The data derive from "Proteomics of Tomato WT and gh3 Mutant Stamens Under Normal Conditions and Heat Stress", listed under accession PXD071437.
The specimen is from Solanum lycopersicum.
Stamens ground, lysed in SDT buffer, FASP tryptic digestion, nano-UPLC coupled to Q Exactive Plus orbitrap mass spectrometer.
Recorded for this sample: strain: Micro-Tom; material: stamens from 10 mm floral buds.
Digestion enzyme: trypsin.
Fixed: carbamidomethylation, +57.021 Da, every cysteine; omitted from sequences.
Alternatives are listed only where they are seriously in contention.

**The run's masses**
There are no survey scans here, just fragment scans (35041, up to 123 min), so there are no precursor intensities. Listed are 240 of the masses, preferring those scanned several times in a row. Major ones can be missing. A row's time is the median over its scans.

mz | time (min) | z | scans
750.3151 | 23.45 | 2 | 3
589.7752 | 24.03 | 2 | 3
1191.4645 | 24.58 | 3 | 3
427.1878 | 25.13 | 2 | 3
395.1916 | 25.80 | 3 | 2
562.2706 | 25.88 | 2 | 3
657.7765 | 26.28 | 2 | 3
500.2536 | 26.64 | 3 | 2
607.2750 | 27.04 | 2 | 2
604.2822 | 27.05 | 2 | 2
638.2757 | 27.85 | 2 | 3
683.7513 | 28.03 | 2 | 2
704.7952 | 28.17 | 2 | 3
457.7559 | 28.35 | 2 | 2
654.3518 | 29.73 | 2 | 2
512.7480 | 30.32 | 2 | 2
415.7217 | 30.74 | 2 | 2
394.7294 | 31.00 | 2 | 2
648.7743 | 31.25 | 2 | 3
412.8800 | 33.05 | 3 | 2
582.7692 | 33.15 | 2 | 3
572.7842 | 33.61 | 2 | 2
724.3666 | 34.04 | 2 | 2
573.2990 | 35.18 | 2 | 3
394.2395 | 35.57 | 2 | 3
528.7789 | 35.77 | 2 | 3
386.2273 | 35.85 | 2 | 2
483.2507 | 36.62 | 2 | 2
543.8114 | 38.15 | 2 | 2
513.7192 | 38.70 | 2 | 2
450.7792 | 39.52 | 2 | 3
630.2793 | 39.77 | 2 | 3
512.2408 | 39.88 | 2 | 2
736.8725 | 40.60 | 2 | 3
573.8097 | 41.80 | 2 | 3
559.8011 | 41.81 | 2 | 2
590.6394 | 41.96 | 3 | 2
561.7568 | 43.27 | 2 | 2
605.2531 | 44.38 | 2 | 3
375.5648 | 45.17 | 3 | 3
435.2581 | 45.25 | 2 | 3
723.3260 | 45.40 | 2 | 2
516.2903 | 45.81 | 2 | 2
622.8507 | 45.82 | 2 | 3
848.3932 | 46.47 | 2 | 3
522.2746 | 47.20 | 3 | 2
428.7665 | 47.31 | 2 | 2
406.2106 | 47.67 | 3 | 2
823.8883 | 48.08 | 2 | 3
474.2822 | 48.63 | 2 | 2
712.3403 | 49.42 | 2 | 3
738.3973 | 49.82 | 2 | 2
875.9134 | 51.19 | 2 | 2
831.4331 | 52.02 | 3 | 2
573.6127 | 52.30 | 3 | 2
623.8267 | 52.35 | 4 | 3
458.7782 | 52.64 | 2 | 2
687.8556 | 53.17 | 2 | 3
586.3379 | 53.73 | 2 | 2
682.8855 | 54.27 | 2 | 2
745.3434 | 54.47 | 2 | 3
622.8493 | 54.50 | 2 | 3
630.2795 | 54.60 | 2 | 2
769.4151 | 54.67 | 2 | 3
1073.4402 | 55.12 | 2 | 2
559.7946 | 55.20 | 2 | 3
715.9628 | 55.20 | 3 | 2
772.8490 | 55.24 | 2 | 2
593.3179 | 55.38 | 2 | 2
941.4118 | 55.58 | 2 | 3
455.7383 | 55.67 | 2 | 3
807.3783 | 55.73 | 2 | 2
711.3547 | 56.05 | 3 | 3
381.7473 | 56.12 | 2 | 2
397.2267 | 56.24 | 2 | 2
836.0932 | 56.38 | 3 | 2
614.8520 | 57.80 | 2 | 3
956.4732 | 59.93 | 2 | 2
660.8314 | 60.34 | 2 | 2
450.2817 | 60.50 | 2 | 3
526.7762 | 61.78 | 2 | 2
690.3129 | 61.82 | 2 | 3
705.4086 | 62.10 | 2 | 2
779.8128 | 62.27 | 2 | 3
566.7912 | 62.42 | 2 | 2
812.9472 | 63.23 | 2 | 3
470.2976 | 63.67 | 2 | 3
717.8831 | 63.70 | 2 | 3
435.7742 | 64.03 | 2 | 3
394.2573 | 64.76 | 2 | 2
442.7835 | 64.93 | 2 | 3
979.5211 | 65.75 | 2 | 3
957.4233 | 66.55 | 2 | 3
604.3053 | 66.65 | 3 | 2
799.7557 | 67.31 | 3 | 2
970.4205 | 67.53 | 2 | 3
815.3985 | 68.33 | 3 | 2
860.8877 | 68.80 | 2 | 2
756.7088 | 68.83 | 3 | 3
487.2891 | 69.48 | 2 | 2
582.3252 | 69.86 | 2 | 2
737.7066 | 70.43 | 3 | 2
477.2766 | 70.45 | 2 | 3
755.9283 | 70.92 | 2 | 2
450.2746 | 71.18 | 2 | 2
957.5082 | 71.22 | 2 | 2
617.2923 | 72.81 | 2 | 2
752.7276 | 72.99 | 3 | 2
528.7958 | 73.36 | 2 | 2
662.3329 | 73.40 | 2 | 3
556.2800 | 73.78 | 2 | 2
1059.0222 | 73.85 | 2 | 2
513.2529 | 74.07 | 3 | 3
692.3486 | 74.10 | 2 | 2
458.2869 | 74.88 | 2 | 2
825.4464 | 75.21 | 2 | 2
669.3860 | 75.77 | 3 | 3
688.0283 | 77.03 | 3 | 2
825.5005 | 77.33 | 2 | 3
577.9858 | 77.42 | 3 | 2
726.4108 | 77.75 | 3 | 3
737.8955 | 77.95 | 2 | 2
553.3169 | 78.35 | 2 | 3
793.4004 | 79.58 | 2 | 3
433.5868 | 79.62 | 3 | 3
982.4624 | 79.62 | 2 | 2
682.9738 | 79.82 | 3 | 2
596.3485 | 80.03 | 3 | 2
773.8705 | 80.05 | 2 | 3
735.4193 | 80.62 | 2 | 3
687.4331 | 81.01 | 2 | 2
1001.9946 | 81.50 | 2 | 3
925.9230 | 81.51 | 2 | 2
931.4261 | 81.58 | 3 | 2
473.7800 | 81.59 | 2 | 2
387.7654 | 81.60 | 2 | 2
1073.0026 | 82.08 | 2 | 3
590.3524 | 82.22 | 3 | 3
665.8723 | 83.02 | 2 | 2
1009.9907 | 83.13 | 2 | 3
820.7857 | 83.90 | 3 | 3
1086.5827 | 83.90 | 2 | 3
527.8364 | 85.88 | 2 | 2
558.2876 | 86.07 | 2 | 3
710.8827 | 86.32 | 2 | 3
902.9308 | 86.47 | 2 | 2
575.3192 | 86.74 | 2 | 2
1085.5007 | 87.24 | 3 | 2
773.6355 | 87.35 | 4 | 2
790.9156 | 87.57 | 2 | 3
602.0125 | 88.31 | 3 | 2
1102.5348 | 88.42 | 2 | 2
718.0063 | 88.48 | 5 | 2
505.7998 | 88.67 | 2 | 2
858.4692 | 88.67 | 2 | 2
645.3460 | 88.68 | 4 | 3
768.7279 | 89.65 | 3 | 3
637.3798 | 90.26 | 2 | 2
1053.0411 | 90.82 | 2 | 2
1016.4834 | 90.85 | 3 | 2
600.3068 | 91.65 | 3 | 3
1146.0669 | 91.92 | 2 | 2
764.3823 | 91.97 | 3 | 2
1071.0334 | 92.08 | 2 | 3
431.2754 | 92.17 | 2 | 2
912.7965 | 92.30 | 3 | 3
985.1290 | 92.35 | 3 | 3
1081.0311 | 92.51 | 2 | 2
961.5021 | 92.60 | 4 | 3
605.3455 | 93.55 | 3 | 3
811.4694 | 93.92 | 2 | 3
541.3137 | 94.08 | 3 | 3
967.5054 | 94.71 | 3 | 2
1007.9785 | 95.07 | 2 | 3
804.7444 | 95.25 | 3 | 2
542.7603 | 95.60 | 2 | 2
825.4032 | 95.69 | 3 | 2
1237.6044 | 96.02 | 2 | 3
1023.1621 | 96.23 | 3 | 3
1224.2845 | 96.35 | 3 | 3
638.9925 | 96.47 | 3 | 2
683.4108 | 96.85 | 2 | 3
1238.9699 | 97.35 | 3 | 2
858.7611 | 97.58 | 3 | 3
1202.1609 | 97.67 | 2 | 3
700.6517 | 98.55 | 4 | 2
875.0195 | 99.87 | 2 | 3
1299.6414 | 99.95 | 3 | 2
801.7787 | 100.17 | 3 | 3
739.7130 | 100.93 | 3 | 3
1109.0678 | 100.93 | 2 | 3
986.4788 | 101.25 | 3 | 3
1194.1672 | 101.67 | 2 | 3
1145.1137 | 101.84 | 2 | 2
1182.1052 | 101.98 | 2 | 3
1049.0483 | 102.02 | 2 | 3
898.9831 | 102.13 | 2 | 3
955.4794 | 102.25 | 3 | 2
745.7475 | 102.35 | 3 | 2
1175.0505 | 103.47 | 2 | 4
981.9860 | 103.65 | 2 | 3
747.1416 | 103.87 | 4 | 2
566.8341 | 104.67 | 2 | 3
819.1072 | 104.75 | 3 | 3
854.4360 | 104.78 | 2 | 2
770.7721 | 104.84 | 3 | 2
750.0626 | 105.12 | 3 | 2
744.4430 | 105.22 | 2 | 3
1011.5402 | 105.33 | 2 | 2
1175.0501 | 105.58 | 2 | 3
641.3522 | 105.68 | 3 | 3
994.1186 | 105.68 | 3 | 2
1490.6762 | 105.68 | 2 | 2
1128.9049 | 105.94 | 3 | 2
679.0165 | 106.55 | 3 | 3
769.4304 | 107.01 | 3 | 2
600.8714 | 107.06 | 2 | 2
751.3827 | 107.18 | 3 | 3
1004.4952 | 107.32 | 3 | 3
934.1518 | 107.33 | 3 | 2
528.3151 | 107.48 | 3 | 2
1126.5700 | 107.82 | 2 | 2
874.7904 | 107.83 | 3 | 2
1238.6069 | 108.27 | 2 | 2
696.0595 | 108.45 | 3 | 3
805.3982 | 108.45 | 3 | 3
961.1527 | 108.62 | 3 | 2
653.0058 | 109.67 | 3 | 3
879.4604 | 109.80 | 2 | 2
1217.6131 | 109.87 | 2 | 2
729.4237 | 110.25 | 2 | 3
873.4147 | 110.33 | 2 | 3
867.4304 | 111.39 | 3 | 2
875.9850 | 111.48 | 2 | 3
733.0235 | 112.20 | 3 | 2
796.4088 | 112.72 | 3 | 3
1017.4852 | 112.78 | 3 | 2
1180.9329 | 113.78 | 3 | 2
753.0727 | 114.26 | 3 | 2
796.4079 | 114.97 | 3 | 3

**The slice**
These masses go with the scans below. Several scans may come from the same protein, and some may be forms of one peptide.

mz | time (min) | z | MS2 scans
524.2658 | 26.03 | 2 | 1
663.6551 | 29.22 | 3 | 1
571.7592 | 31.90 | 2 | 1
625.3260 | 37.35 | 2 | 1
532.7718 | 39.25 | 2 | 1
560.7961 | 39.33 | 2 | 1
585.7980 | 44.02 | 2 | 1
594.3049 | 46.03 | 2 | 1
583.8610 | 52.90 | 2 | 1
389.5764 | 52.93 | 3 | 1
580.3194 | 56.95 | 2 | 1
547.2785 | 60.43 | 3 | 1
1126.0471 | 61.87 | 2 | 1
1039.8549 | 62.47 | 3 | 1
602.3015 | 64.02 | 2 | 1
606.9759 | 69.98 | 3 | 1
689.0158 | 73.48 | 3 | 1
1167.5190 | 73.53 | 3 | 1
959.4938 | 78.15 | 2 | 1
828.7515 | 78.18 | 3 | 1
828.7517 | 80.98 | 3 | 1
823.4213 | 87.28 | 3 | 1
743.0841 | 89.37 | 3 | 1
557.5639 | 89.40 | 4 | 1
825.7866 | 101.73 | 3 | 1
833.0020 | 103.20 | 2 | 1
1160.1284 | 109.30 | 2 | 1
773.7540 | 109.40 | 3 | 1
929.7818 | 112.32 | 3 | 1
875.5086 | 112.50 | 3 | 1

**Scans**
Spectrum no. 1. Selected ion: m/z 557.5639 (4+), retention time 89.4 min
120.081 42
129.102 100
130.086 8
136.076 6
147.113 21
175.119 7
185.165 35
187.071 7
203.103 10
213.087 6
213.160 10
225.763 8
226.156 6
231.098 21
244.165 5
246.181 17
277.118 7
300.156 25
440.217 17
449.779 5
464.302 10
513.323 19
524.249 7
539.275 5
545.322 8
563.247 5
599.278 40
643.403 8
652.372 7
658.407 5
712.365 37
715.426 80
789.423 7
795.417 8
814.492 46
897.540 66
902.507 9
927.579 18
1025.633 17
Fragment matches:
ion	m/z
Imm-F	120.081
y1-H2O	129.102
y1-NH3	130.086
y1	147.113
b2	226.156
y2	246.181
int. PLND	440.217
y9^2	513.323
b5-H2O	524.249
b6	599.278
y11^2	643.403
b7	712.365
y8	897.540
y9	1025.633
Leading candidate: KPDNSGLTEFLKPLNDVIVK
Confidence: 0.90
Alternatives: -
Protein: Adenylyl cyclase-associated protein (LOC101245702, A0A3Q7ETD2)

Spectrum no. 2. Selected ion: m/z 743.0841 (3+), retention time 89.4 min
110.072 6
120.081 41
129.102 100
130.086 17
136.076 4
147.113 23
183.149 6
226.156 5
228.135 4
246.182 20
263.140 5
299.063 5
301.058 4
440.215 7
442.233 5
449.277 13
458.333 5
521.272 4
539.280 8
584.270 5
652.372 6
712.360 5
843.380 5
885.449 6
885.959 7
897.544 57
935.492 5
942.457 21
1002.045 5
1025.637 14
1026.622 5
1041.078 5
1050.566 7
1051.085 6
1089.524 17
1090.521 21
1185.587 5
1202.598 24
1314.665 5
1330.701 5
Same neutral mass as scan 1, at another charge and at about the same time. Recurring here: scan 1's b2, b7, y1, y2, y8 and y9.
Fragment matches:
ion	m/z
Imm-F	120.081
y1-H2O	129.102
y1-NH3	130.086
y1	147.113
b2	226.156
int. LN	228.135
y2	246.182
int. PLND	440.215
int. LNDV	442.233
y8^2	449.277
y4	458.333
int. PLNDV	539.280
int. PDNSGL	584.270
int. PLNDVI	652.372
b7	712.360
b16^2	885.449
y8	897.544
b9	942.457
y9	1025.637
b19^2	1041.078
b10	1089.524
b10 iso1	1090.521
b11-NH3	1185.587
b11	1202.598
b12	1330.701
Leading candidate: KPDNSGLTEFLKPLNDVIVK
Confidence: 0.90
Alternatives: -
Protein: Adenylyl cyclase-associated protein (LOC101245702, A0A3Q7ETD2)

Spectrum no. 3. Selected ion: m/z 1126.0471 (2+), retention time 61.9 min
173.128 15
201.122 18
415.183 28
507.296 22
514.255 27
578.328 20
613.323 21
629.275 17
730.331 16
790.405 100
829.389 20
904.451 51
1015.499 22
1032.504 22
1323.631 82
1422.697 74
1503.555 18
Fragment matches:
ion	m/z
a2	173.128
b2	201.122
int. PSTE	415.183
y4	507.296
y5	578.328
b7	730.331
y7	790.405
b8	829.389
y8	904.451
y9-NH3	1015.499
y9	1032.504
y11	1323.631
y12	1422.697
Leading candidate: TVDPSTEVVYQQNPDANFVK
Confidence: 0.90
Alternatives: -
Protein: Beta-glucosidase (LOC101256554, A0A3Q7J0Z8)

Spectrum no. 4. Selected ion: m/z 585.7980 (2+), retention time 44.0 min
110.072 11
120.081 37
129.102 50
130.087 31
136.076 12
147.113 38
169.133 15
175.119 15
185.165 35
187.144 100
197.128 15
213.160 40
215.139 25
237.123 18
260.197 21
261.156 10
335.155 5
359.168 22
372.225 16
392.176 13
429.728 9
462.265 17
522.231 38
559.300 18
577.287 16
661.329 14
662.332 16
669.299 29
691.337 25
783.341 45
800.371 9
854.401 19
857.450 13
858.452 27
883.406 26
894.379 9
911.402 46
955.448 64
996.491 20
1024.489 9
Fragment matches:
ion	m/z
Imm-F	120.081
y1-H2O	129.102
y1-NH3	130.087
Imm-Y	136.076
y1	147.113
y2	260.197
b5^2	335.155
b3	359.168
b6^2	392.176
b4	522.231
parent-NH3^2	577.287
b5	669.299
b6	783.341
a7	883.406
b7-NH3	894.379
b7	911.402
a8	996.491
b8	1024.489
Leading candidate: RSDYFNQLK
Confidence: 0.99
Alternatives: -
Protein: Adenylyl cyclase-associated protein (LOC101245702, A0A3Q7ETD2)

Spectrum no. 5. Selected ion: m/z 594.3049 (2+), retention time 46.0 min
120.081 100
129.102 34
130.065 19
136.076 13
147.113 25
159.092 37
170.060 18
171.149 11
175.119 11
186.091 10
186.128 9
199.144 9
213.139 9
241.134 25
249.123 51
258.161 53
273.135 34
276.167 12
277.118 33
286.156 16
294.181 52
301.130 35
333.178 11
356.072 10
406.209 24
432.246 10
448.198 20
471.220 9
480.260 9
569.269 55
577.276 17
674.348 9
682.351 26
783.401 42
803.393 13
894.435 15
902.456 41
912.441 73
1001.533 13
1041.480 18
Fragment matches:
ion	m/z
y1-H2O	129.102
y1	147.113
Imm-W	159.092
a2	258.161
b2	286.156
y3	333.178
y4	432.246
int. VENQ	471.220
y6	674.348
y7	803.393
y8	902.456
y9	1001.533
Leading candidate: WVVENQVGEK
Confidence: 0.99
Alternatives: -
Protein: Adenylyl cyclase-associated protein (LOC101245702, A0A3Q7ETD2)

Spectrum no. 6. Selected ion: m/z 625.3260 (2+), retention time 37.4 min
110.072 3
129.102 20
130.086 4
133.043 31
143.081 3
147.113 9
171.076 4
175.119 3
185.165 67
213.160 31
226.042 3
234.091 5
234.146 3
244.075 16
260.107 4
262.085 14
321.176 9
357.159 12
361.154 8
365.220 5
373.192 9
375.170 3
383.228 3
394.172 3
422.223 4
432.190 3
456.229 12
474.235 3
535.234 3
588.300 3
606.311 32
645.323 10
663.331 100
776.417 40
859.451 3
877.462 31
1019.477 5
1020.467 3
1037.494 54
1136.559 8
Fragment matches:
ion	m/z
y1-H2O	129.102
y1-NH3	130.086
Imm-C(cam)	133.043
y1	147.113
a2	185.165
b2	213.160
int. CT-CO	234.091
y2	234.146
int. CT-H2O	244.075
int. VC	260.107
int. CT	262.085
y3	321.176
int. CTI-H2O	357.159
int. VCT	361.154
b3	373.192
int. CTI	375.170
y4	422.223
int. CTIG	432.190
b4-H2O	456.229
b4	474.235
y6-H2O	588.300
y6	606.311
y7-H2O	645.323
y7	663.331
y8	776.417
y9-H2O	859.451
y9	877.462
y10-H2O	1019.477
y10-NH3	1020.467
y10	1037.494
y11	1136.559
Leading candidate: IVCTIGPSTSSK
Confidence: 0.99
Alternatives: -
Protein: Pyruvate kinase (LOC101263236, A0A3Q7HRF8)

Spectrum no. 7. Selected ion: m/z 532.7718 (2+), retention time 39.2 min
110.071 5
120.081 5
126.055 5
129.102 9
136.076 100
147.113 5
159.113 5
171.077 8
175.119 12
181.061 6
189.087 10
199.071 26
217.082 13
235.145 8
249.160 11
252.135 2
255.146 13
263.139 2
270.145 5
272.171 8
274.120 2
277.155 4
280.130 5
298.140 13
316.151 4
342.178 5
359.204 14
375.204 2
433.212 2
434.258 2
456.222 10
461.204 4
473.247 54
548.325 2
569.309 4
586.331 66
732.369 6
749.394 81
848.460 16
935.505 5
Fragment matches:
ion	m/z
Imm-Y	136.076
y1	175.119
a2	189.087
b2-H2O	199.071
b2	217.082
int. VY-CO	235.145
int. YL-CO	249.160
y2-NH3	255.146
int. VY	263.139
y2	272.171
int. YL	277.155
b3-H2O	298.140
b3	316.151
y3-NH3	342.178
y3	359.204
y6^2	375.204
y4-NH3	456.222
b4-H2O	461.204
y4	473.247
y5-NH3	569.309
y5	586.331
y6-NH3	732.369
y6	749.394
y7	848.460
y8	935.505
Leading candidate: ESVYLNSPR
Confidence: 0.99
Alternatives: -
Protein: Pyruvate kinase (LOC101263236, A0A3Q7HRF8)

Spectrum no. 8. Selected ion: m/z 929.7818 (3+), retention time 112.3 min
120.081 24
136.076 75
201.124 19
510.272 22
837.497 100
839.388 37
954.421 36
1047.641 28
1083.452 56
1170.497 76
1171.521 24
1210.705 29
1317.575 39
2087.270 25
Fragment matches:
ion	m/z
Imm-F	120.081
Imm-Y	136.076
y4	510.272
b8	837.497
y7	839.388
y8	954.421
b10	1047.641
y9	1083.452
y10	1170.497
b11	1210.705
y11	1317.575
Leading candidate: LALFHGVVPIYMEFSEDAEETFSR
Confidence: 0.90
Alternatives: -
Protein: Pyruvate kinase (LOC101263236, A0A3Q7HRF8)

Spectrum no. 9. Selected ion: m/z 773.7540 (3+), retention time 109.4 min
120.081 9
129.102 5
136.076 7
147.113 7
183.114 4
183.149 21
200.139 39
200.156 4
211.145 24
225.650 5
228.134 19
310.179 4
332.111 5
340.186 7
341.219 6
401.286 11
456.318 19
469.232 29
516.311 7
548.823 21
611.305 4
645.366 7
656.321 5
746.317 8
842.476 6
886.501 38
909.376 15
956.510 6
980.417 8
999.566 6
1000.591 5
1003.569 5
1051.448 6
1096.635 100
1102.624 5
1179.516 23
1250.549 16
Fragment matches:
ion	m/z
int. ELP	340.186
y3	401.286
int. PIEE	469.232
y4	516.311
y9^2	548.823
y5	645.366
b7	656.321
y7	886.501
y8	999.566
y9	1096.635
Leading candidate: GDLGAELPIEEVPLLQEDIIR
Confidence: 0.90
Alternatives: -
Protein: Pyruvate kinase (LOC101263236, A0A3Q7HRF8)
Another precursor seems to contribute: NILETSGAVAIAGAAAYCEFYK/3 at m/z 773.72, with y1 147.113, b2 228.134, b3 341.219, y5 746.317, y6 909.376, y7 980.417, y8 1051.448, y10 1179.516, y11 1250.549

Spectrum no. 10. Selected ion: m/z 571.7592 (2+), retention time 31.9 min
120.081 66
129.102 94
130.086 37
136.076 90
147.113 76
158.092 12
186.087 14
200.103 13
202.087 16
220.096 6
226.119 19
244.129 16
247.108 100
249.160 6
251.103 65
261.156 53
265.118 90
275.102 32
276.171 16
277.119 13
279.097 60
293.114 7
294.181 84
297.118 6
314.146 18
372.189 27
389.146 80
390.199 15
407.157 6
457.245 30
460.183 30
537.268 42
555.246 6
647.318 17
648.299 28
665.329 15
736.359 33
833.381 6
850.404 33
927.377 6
Fragment matches:
ion	m/z
Imm-F	120.081
y1-H2O	129.102
y1-NH3	130.086
Imm-Y	136.076
y1	147.113
int. NA-CO	158.092
int. NA	186.087
int. AQ	200.103
y2-NH3	244.129
y2	261.156
a2	265.118
b2-H2O	275.102
int. FE	277.119
b2	293.114
int. NAQ	314.146
y3-H2O	372.189
b3-H2O	389.146
y3	390.199
b3	407.157
b4-H2O	460.183
y4	537.268
y5-H2O	647.318
y5-NH3	648.299
y5	665.329
y6	736.359
y7-NH3	833.381
y7	850.404
Leading candidate: EYNAQFENK
Confidence: 0.99
Alternatives: -
Protein: Pyruvate kinase (LOC101263236, A0A3Q7HRF8)

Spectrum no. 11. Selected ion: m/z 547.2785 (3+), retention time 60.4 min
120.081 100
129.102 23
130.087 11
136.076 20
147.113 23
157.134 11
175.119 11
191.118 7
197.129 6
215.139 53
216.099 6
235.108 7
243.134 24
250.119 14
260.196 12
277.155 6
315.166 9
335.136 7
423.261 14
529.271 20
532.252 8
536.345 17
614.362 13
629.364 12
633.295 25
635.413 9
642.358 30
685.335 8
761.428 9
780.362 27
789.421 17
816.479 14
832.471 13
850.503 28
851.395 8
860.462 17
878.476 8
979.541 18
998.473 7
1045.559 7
Fragment matches:
ion	m/z
Imm-F	120.081
y1	175.119
int. TI-H2O	197.129
int. TI	215.139
int. TN	216.099
b5	529.271
y4	532.252
a6	614.362
y5	633.295
b6	642.358
a7	761.428
y6	780.362
b7	789.421
a8	832.471
y7	851.395
b8	860.462
y8	998.473
Leading candidate: RPSSTIFAFTNNER
Confidence: 0.99
Alternatives: -
Protein: Pyruvate kinase (LOC101263236, A0A3Q7HRF8)

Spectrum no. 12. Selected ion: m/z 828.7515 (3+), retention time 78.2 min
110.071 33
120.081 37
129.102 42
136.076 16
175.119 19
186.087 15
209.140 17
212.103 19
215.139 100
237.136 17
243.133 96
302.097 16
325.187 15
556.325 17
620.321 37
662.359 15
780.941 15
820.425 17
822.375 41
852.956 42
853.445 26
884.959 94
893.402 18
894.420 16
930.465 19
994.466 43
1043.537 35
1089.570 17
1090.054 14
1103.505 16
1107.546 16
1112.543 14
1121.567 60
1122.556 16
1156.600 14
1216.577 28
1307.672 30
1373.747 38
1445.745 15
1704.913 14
Fragment matches:
ion	m/z
Imm-H	110.071
y1	175.119
int. PN	212.103
a2	215.139
b2	243.133
int. IPN	325.187
y6-CH4SO	556.325
y6	620.321
int. PNLHSI	662.359
y8	822.375
y17-CH4SO^2	852.956
y17^2	884.959
y9	893.402
y10-CH4SO	930.465
y10	994.466
y22-CH4SO^2	1089.570
y11	1107.546
y22-H2O^2	1112.543
y22^2	1121.567
y13	1307.672
y17-CH4SO	1704.913
Leading candidate: IESADSIPNLHSILTASDGAM[+15.9949]VAR
Confidence: 0.60
Alternatives: IESADSIPNLHSIITASDGAM[+15.9949]VAR (confidence 0.30)
These differ only by I and L, which have the same mass.
Protein: Pyruvate kinase (LOC101263236, A0A3Q7HRF8)

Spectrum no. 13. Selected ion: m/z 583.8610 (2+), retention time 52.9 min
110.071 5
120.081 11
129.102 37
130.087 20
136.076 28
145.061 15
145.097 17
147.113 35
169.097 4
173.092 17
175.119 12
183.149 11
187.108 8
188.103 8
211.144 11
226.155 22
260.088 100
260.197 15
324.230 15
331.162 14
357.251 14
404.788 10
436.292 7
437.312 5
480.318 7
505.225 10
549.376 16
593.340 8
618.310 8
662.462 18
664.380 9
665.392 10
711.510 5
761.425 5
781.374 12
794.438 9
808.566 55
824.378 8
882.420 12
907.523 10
Fragment matches:
ion	m/z
y1-H2O	129.102
y1-NH3	130.087
b2	145.061
y1	147.113
int. PI-CO	183.149
int. PI	211.144
int. PK	226.155
b3	260.088
y2	260.197
int. PIL	324.230
y7^2	404.788
int. PKPI	436.292
int. PILL	437.312
int. PKPIL	549.376
int. PKPILL	662.462
y6	711.510
b8	794.438
y7	808.566
b9	907.523
Leading candidate: SGDVPKPILLK
Confidence: 0.99
Alternatives: -
Protein: Pyruvate kinase (LOC101263236, A0A3Q7HRF8)
Another precursor seems to contribute: TALTYLDGEGK/2 at m/z 584.30, with b2 173.092, y5 505.225, y6 618.310, y7 781.374, y8 882.420

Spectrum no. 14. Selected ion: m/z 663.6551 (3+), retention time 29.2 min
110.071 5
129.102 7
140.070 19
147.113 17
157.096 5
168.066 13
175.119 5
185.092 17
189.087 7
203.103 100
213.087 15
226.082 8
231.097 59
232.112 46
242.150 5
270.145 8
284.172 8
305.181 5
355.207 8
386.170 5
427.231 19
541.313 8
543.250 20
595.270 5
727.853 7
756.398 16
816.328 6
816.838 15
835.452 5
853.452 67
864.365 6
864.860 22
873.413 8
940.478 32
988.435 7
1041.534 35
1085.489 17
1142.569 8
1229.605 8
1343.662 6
Fragment matches:
ion	m/z
Imm-H	110.071
y1-H2O	129.102
y1	147.113
int. SP-CO	157.096
int. SP	185.092
int. ST	189.087
a2	203.103
b2-H2O	213.087
b2	231.097
int. LQ	242.150
y2	284.172
y3	355.207
y8^2	427.231
y5	541.313
y14-NH3^2	727.853
y7	756.398
y8-H2O	835.452
y8	853.452
y9	940.478
y10	1041.534
y11	1142.569
y12	1229.605
y13	1343.662
Leading candidate: TESSLQNSTTSPSQSVAHK
Confidence: 0.99
Alternatives: -
Protein: Pyruvate kinase (LOC101263236, A0A3Q7HRF8)

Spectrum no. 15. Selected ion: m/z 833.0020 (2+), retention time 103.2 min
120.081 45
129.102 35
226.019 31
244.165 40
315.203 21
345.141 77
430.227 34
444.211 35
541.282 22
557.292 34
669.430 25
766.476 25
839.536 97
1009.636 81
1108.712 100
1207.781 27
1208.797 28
Fragment matches:
ion	m/z
y1-H2O	129.102
y2	244.165
y3	315.203
b4	345.141
b6	557.292
y6	669.430
y8	839.536
y10	1009.636
y11	1108.712
y12	1207.781
Leading candidate: AGTDIVVAVGLLQLAPK
Confidence: 0.99
Alternatives: -
Protein: Peroxisomal membrane protein 11C (LOC543655, Q9LKW2)

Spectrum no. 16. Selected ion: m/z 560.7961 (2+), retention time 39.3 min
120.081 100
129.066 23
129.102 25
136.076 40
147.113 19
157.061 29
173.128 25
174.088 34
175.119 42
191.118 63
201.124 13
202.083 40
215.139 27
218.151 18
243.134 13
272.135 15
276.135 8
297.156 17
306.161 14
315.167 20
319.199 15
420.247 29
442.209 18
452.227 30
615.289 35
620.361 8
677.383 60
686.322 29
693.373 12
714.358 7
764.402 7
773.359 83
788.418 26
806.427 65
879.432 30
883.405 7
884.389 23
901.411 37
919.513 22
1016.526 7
Fragment matches:
ion	m/z
y1-H2O	129.102
y1	147.113
a2	174.088
y2-NH3	201.124
b2	202.083
y2	218.151
b3-H2O	297.156
b3	315.167
y3	319.199
y4	420.247
y6	620.361
y7	677.383
y8-H2O	788.418
y8	806.427
y9	919.513
Leading candidate: NSLEGSITTAK
Confidence: 0.99
Alternatives: -
Protein: Adenylyl cyclase-associated protein (LOC101245702, A0A3Q7ETD2)

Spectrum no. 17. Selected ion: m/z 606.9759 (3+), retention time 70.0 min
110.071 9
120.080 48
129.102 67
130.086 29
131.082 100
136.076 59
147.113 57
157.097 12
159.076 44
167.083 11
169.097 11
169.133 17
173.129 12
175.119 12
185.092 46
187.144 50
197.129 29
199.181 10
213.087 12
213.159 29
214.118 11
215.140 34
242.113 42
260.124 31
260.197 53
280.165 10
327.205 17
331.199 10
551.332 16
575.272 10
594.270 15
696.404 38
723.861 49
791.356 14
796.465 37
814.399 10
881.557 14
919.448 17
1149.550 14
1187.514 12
Fragment matches:
ion	m/z
y1-H2O	129.102
y1-NH3	130.086
a2	131.082
y1	147.113
int. PS-CO	157.097
b2	159.076
int. PS-H2O	167.083
int. PS	185.092
int. TL-CO	187.144
int. TL-H2O	197.129
int. TL	215.140
b3-H2O	242.113
b3	260.124
y2	260.197
y9^2	575.272
y12^2	723.861
y6	791.356
y7	919.448
y9	1149.550
Leading candidate: SATLPSITEKDWDDIK
Confidence: 0.99
Alternatives: -
Protein: Pyruvate kinase (LOC101263236, A0A3Q7HRF8)

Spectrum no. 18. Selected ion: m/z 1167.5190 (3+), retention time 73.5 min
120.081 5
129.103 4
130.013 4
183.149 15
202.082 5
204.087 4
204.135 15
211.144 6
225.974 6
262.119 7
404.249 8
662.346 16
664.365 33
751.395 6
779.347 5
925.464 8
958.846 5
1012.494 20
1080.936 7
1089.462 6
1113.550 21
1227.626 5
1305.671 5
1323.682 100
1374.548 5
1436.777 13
Fragment matches:
ion	m/z
Imm-F	120.081
y1-H2O	129.103
int. LP-CO	183.149
int. NS	202.082
y2	204.135
int. LP	211.144
int. NF	262.119
y4	404.249
y13^2	662.346
y6	664.365
y7	751.395
y9	925.464
y10	1012.494
b20-NH3^2	1080.936
b20^2	1089.462
y11	1113.550
y13-H2O	1305.671
y13	1323.682
y14	1436.777
Leading candidate: GANNNVHASYDDDDNSNFNLPLTSSSSPYSLGK
Confidence: 0.90
Alternatives: -
Protein: Pyruvate kinase (LOC101263236, A0A3Q7HRF8)

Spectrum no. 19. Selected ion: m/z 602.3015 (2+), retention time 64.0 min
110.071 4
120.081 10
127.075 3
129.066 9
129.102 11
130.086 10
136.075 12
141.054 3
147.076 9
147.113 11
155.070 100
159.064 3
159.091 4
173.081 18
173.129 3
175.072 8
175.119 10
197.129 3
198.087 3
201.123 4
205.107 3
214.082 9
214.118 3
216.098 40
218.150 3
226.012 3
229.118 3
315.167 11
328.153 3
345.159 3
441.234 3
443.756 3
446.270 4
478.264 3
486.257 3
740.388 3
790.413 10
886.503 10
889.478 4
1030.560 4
Fragment matches: none made
Leading candidate: unidentified

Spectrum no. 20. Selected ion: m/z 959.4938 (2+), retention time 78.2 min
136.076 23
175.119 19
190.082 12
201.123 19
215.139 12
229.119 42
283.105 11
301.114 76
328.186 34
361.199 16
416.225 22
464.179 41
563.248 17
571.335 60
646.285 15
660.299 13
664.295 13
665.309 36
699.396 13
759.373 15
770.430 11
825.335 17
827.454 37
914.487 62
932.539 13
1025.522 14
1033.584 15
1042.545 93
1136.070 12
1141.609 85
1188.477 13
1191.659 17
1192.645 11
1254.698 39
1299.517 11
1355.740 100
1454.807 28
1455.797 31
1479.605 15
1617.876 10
Fragment matches:
ion	m/z
Imm-Y	136.076
y1	175.119
int. VT	201.123
int. TL	215.139
b3-H2O	283.105
b3	301.114
y2	361.199
b4	464.179
b5	563.248
y4	571.335
b6-H2O	646.285
b6	664.295
y5	699.396
b7-H2O	759.373
y6	770.430
y7	827.454
y8	914.487
y9-NH3	1025.522
y9	1042.545
y10	1141.609
y11	1254.698
y12	1355.740
y13	1454.807
y14	1617.876
Leading candidate: DGQYVTLVQSGAQPIWR
Confidence: 0.99
Alternatives: -
Protein: Pyruvate kinase (LOC101263236, A0A3Q7HRF8)
Another precursor seems to contribute: DLVLYQYEACPFCNK/2 at m/z 960.44, with b2 229.119, b3 328.186, y5 665.309, y6 825.335, y9 1188.477, y11 1479.605

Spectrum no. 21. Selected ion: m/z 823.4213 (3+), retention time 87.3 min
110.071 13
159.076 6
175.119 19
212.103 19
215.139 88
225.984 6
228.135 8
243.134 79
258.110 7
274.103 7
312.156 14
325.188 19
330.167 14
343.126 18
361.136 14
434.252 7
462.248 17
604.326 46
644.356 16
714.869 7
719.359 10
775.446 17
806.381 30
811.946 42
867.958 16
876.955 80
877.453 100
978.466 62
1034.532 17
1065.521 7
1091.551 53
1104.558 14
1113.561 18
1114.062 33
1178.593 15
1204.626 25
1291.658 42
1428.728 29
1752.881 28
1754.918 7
Fragment matches:
ion	m/z
Imm-H	110.071
int. SA	159.076
y1	175.119
int. PN	212.103
a2	215.139
int. NL	228.135
b2	243.134
int. SAD	274.103
b3-H2O	312.156
int. IPN	325.188
b3	330.167
int. SADS	361.136
int. PNLH	462.248
y6	604.326
y14^2	714.869
y7	719.359
y8	806.381
y17-H2O^2	867.958
y17^2	876.955
y17^2 iso1	877.453
y10	978.466
y20^2	1034.532
y11	1091.551
y22-H2O^2	1104.558
y22^2	1113.561
y22^2 iso1	1114.062
y12	1204.626
y13	1291.658
y14	1428.728
y17	1752.881
Leading candidate: IESADSIPNLHSILTASDGAMVAR
Confidence: 0.65
Alternatives: IESADSIPNLHSIITASDGAMVAR (confidence 0.35)
These differ only by I and L, which have the same mass.
Protein: Pyruvate kinase (LOC101263236, A0A3Q7HRF8)

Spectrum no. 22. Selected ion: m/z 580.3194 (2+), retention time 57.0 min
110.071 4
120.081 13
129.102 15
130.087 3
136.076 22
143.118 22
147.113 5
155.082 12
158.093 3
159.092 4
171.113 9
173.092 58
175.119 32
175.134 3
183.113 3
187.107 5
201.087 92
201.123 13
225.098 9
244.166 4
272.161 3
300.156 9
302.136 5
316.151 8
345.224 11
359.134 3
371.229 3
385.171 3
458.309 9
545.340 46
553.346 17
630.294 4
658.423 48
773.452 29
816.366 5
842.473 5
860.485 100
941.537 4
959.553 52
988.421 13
Fragment matches:
ion	m/z
int. AV-CO	143.118
y1-NH3	158.093
int. AV	171.113
a2	173.092
y1	175.119
int. IS-H2O	183.113
int. VS	187.107
b2	201.087
int. IS	201.123
a3	272.161
b3	300.156
int. VSD	302.136
int. EVS	316.151
y3	345.224
int. SIAV	371.229
y4	458.309
y5	545.340
y6	658.423
y7	773.452
y8-H2O	842.473
y8	860.485
y9-H2O	941.537
y9	959.553
Leading candidate: AEVSDISIAVR
Confidence: 0.99
Alternatives: -
Protein: Pyruvate kinase (LOC101263236, A0A3Q7HRF8)

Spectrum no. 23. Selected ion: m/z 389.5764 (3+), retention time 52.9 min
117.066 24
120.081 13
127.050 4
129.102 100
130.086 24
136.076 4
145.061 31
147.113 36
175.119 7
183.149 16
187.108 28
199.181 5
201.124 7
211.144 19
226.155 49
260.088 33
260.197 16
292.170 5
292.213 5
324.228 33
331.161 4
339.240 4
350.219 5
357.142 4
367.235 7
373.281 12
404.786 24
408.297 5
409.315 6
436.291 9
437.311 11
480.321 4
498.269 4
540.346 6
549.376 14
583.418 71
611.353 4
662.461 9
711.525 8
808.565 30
Same neutral mass as scan 13, at another charge and at about the same time. Shared peaks include scan 13's b2, b3, y1, y2, y7 and y7^2.
Fragment matches:
ion	m/z
a2	117.066
b2-H2O	127.050
y1-H2O	129.102
y1-NH3	130.086
b2	145.061
y1	147.113
int. PI-CO	183.149
int. PI	211.144
int. PK	226.155
b3	260.088
y2	260.197
y5^2	292.213
int. PIL	324.228
int. KPI	339.240
y3	373.281
y7^2	404.786
int. PKPI	436.291
int. PILL	437.311
y10^2	540.346
int. PKPIL	549.376
y5	583.418
int. PKPILL	662.461
y7	808.565
Leading candidate: SGDVPKPILLK
Confidence: 0.99
Alternatives: -
Protein: Pyruvate kinase (LOC101263236, A0A3Q7HRF8)

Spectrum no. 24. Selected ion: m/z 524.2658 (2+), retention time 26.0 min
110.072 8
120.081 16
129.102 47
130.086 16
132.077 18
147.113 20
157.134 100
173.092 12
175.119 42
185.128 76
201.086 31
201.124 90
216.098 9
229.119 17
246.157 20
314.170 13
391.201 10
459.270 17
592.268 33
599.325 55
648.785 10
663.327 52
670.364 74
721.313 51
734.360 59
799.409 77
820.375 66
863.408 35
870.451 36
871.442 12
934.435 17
Fragment matches:
ion	m/z
a2	157.134
y1	175.119
b2	185.128
y2	246.157
b3	314.170
y4	459.270
y6-CH4SO	599.325
y6	663.327
y7-CH4SO	670.364
y7	734.360
y8-CH4SO	799.409
y8	863.408
y9	934.435
Leading candidate: LAEAGM[+15.9949]NVAR
Confidence: 0.99
Alternatives: -
Protein: Pyruvate kinase (LOC101263236, A0A3Q7HRF8)

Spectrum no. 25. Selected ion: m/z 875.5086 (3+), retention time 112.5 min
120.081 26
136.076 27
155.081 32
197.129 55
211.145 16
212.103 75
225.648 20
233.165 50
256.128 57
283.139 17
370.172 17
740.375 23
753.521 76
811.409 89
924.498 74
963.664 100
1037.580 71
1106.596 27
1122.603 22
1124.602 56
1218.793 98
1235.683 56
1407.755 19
Fragment matches:
ion	m/z
Imm-F	120.081
int. PG	155.081
int. PL	211.145
int. PN	212.103
a2	233.165
int. PGT	256.128
int. PNA	283.139
int. SPNA	370.172
b6	740.375
y7	753.521
b7	811.409
b8	924.498
y9	963.664
b9	1037.580
b10-H2O	1106.596
b10	1124.602
y12	1218.793
Leading candidate: FINDLHALISPNAPGTPLPLILLGK
Confidence: 0.90
Alternatives: -
Protein: Peroxisomal membrane protein 11C (LOC543655, Q9LKW2)

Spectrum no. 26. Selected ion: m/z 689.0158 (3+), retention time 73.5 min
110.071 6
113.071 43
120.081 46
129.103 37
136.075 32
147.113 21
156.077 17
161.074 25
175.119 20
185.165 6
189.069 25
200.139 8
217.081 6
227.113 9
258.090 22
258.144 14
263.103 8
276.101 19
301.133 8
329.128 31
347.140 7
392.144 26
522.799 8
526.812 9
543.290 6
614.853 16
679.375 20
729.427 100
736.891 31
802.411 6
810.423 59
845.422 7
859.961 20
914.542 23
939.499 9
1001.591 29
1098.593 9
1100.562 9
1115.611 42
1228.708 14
Fragment matches:
ion	m/z
Imm-F	120.081
a2	161.074
y1	175.119
b2	189.069
b3-H2O	258.090
int. SAV	258.144
int. FD	263.103
b3	276.101
b4-H2O	329.128
b4	347.140
int. FDE	392.144
y12^2	614.853
y13^2	679.375
y7	729.427
y14^2	736.891
y15^2	810.423
y16^2	859.961
y9	914.542
y11-NH3	1098.593
y11	1115.611
y12	1228.708
Leading candidate: GMSAVFDEINSGKPVTSGLR
Confidence: 0.99
Alternatives: -
Protein: Adenylyl cyclase-associated protein (LOC101245702, A0A3Q7ETD2)

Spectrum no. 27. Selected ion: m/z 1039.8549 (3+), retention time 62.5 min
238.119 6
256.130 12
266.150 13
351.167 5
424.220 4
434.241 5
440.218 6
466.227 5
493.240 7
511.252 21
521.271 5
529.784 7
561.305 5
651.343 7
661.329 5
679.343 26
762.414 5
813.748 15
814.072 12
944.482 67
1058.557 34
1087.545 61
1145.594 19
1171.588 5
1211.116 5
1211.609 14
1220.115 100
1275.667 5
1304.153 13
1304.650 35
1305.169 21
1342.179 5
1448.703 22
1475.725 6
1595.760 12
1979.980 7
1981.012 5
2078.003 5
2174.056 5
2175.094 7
Fragment matches:
ion	m/z
b3-H2O	238.119
b3	256.130
int. PAP	266.150
int. PSAPA	424.220
int. PAPPA	434.241
b5	440.218
int. PPPSS	466.227
b6-H2O	493.240
b6	511.252
y10-NH3^2	521.271
y10^2	529.784
a8	651.343
b8-H2O	661.329
b8	679.343
y7	762.414
b11	944.482
y10	1058.557
y21^2	1087.545
y11	1145.594
y23^2	1171.588
y24-H2O^2	1211.116
y24-NH3^2	1211.609
y24^2	1220.115
y26^2	1304.153
y26^2 iso1	1304.650
y14	1448.703
y15	1595.760
y19	1979.980
Leading candidate: APSPSAPAPPAPPPSSLFSSESPQASSSRPTK
Confidence: 0.90
Alternatives: -
Protein: Adenylyl cyclase-associated protein (LOC101245702, A0A3Q7ETD2)

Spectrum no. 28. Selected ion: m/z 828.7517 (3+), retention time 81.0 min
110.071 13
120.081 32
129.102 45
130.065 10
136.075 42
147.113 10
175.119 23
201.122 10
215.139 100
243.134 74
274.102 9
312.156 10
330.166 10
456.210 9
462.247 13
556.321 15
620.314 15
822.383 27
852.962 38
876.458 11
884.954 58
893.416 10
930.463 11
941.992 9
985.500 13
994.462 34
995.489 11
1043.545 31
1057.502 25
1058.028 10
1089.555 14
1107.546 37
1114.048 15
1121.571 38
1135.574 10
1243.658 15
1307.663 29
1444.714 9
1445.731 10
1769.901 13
Fragment matches:
ion	m/z
Imm-H	110.071
y1	175.119
int. SI	201.122
a2	215.139
b2	243.134
int. SAD	274.102
b3-H2O	312.156
b3	330.166
int. PNLH	462.247
y6-CH4SO	556.321
y6	620.314
y8	822.383
y17^2	884.954
y9	893.416
y10-CH4SO	930.463
y10	994.462
y11-CH4SO	1043.545
y11	1107.546
y13-CH4SO	1243.658
y13	1307.663
y14	1444.714
Leading candidate: IESADSIPNLHSILTASDGAM[+15.9949]VAR
Confidence: 0.60
Alternatives: IESADSIPNLHSIITASDGAM[+15.9949]VAR (confidence 0.30)
These differ only by I and L, which have the same mass.
Protein: Pyruvate kinase (LOC101263236, A0A3Q7HRF8)

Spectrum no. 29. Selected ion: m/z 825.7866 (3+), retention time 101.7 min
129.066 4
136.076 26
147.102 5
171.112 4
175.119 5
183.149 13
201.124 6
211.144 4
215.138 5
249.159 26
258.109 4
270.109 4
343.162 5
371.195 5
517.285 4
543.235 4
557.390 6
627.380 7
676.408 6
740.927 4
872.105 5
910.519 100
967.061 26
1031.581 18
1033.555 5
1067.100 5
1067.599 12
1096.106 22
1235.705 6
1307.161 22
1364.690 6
Fragment matches:
ion	m/z
int. GA	129.066
int. LG	171.112
y1	175.119
int. LP-CO	183.149
int. LP	211.144
int. QE	258.109
b4	343.162
int. LQE	371.195
y4	557.390
y11^2	676.408
y12^2	740.927
y15^2	910.519
y16^2	967.061
y17^2	1031.581
y18^2	1067.100
y18^2 iso1	1067.599
y10-NH3	1235.705
Leading candidate: GDLGAELPIEEVPLLQEDIIRR
Confidence: 0.90
Alternatives: -
Protein: Pyruvate kinase (LOC101263236, A0A3Q7HRF8)

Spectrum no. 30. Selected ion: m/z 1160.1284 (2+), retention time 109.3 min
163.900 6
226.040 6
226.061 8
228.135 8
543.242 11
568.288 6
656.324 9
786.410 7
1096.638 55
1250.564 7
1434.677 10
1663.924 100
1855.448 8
Fragment matches:
ion	m/z
b6	543.242
b7	656.324
y9	1096.638
y14	1663.924
Leading candidate: GDLGAELPIEEVPLLQEDIIR
Confidence: 0.60
Alternatives: none of these (confidence 0.40)
Protein: Pyruvate kinase (LOC101263236, A0A3Q7HRF8), if the peptide is right

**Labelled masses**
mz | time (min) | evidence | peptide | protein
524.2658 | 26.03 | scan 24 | LAEAGM[+15.9949]NVAR | Pyruvate kinase (A0A3Q7HRF8)
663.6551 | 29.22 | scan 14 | TESSLQNSTTSPSQSVAHK | Pyruvate kinase (A0A3Q7HRF8)
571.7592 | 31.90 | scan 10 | EYNAQFENK | Pyruvate kinase (A0A3Q7HRF8)
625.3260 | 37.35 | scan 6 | IVCTIGPSTSSK | Pyruvate kinase (A0A3Q7HRF8)
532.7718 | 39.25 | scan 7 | ESVYLNSPR | Pyruvate kinase (A0A3Q7HRF8)
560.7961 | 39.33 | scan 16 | NSLEGSITTAK | Adenylyl cyclase-associated protein (A0A3Q7ETD2)
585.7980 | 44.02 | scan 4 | RSDYFNQLK | Adenylyl cyclase-associated protein (A0A3Q7ETD2)
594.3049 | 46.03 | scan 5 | WVVENQVGEK | Adenylyl cyclase-associated protein (A0A3Q7ETD2)
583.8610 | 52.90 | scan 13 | SGDVPKPILLK | Pyruvate kinase (A0A3Q7HRF8)
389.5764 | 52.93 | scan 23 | SGDVPKPILLK | Pyruvate kinase (A0A3Q7HRF8)
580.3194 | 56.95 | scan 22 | AEVSDISIAVR | Pyruvate kinase (A0A3Q7HRF8)
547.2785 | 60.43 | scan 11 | RPSSTIFAFTNNER | Pyruvate kinase (A0A3Q7HRF8)
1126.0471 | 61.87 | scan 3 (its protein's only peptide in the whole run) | TVDPSTEVVYQQNPDANFVK | Beta-glucosidase (A0A3Q7J0Z8) (rests on one peptide)
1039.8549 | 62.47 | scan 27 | APSPSAPAPPAPPPSSLFSSESPQASSSRPTK | Adenylyl cyclase-associated protein (A0A3Q7ETD2)
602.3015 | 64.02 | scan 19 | no label | -
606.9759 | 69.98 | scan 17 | SATLPSITEKDWDDIK | Pyruvate kinase (A0A3Q7HRF8)
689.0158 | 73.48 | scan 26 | GMSAVFDEINSGKPVTSGLR | Adenylyl cyclase-associated protein (A0A3Q7ETD2)
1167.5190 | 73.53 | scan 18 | GANNNVHASYDDDDNSNFNLPLTSSSSPYSLGK | Pyruvate kinase (A0A3Q7HRF8)
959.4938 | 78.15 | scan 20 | DGQYVTLVQSGAQPIWR | Pyruvate kinase (A0A3Q7HRF8)
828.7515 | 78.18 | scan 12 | IESADSIPNLHSILTASDGAM[+15.9949]VAR (I or L uncertain) | Pyruvate kinase (A0A3Q7HRF8)
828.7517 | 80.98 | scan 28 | IESADSIPNLHSILTASDGAM[+15.9949]VAR (I or L uncertain) | Pyruvate kinase (A0A3Q7HRF8)
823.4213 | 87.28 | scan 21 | IESADSIPNLHSILTASDGAMVAR (I or L uncertain) | Pyruvate kinase (A0A3Q7HRF8)
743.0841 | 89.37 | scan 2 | KPDNSGLTEFLKPLNDVIVK | Adenylyl cyclase-associated protein (A0A3Q7ETD2)
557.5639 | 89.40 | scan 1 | KPDNSGLTEFLKPLNDVIVK | Adenylyl cyclase-associated protein (A0A3Q7ETD2)
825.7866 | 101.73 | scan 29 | GDLGAELPIEEVPLLQEDIIRR | Pyruvate kinase (A0A3Q7HRF8)
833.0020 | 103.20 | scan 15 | AGTDIVVAVGLLQLAPK | Peroxisomal membrane protein 11C (Q9LKW2)
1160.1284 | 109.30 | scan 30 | GDLGAELPIEEVPLLQEDIIR (uncertain) | Pyruvate kinase (A0A3Q7HRF8), if the peptide is right
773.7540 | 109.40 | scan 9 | GDLGAELPIEEVPLLQEDIIR | Pyruvate kinase (A0A3Q7HRF8)
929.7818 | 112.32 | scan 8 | LALFHGVVPIYMEFSEDAEETFSR | Pyruvate kinase (A0A3Q7HRF8)
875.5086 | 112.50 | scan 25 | FINDLHALISPNAPGTPLPLILLGK | Peroxisomal membrane protein 11C (Q9LKW2)

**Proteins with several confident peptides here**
- Scans 1, 2, 4, 5, 16, 26 and 27: 6 peptides of Adenylyl cyclase-associated protein (LOC101245702, A0A3Q7ETD2). These scans cover residues 92-111, 120-128, 224-275, 323-332 and 417-427 of its 472 residues.
- Scans 6, 7, 8, 9, 10, 11, 12, 13, 14, 17, 18, 20, 21, 22, 23, 24, 28 and 29: 15 peptides of Pyruvate kinase (LOC101263236, A0A3Q7HRF8). These scans cover residues 68-109, 113-124, 130-139, 159-167, 182-192, 269-284, 325-370, 397-407, 439-457, 496-509, 514-537 and 550-566 of its 580 residues. Scan 30 may belong here too.
- Scans 15 and 25: 2 peptides of Peroxisomal membrane protein 11C (LOC543655, Q9LKW2). These scans cover residues 65-89 and 187-203 of its 235 residues.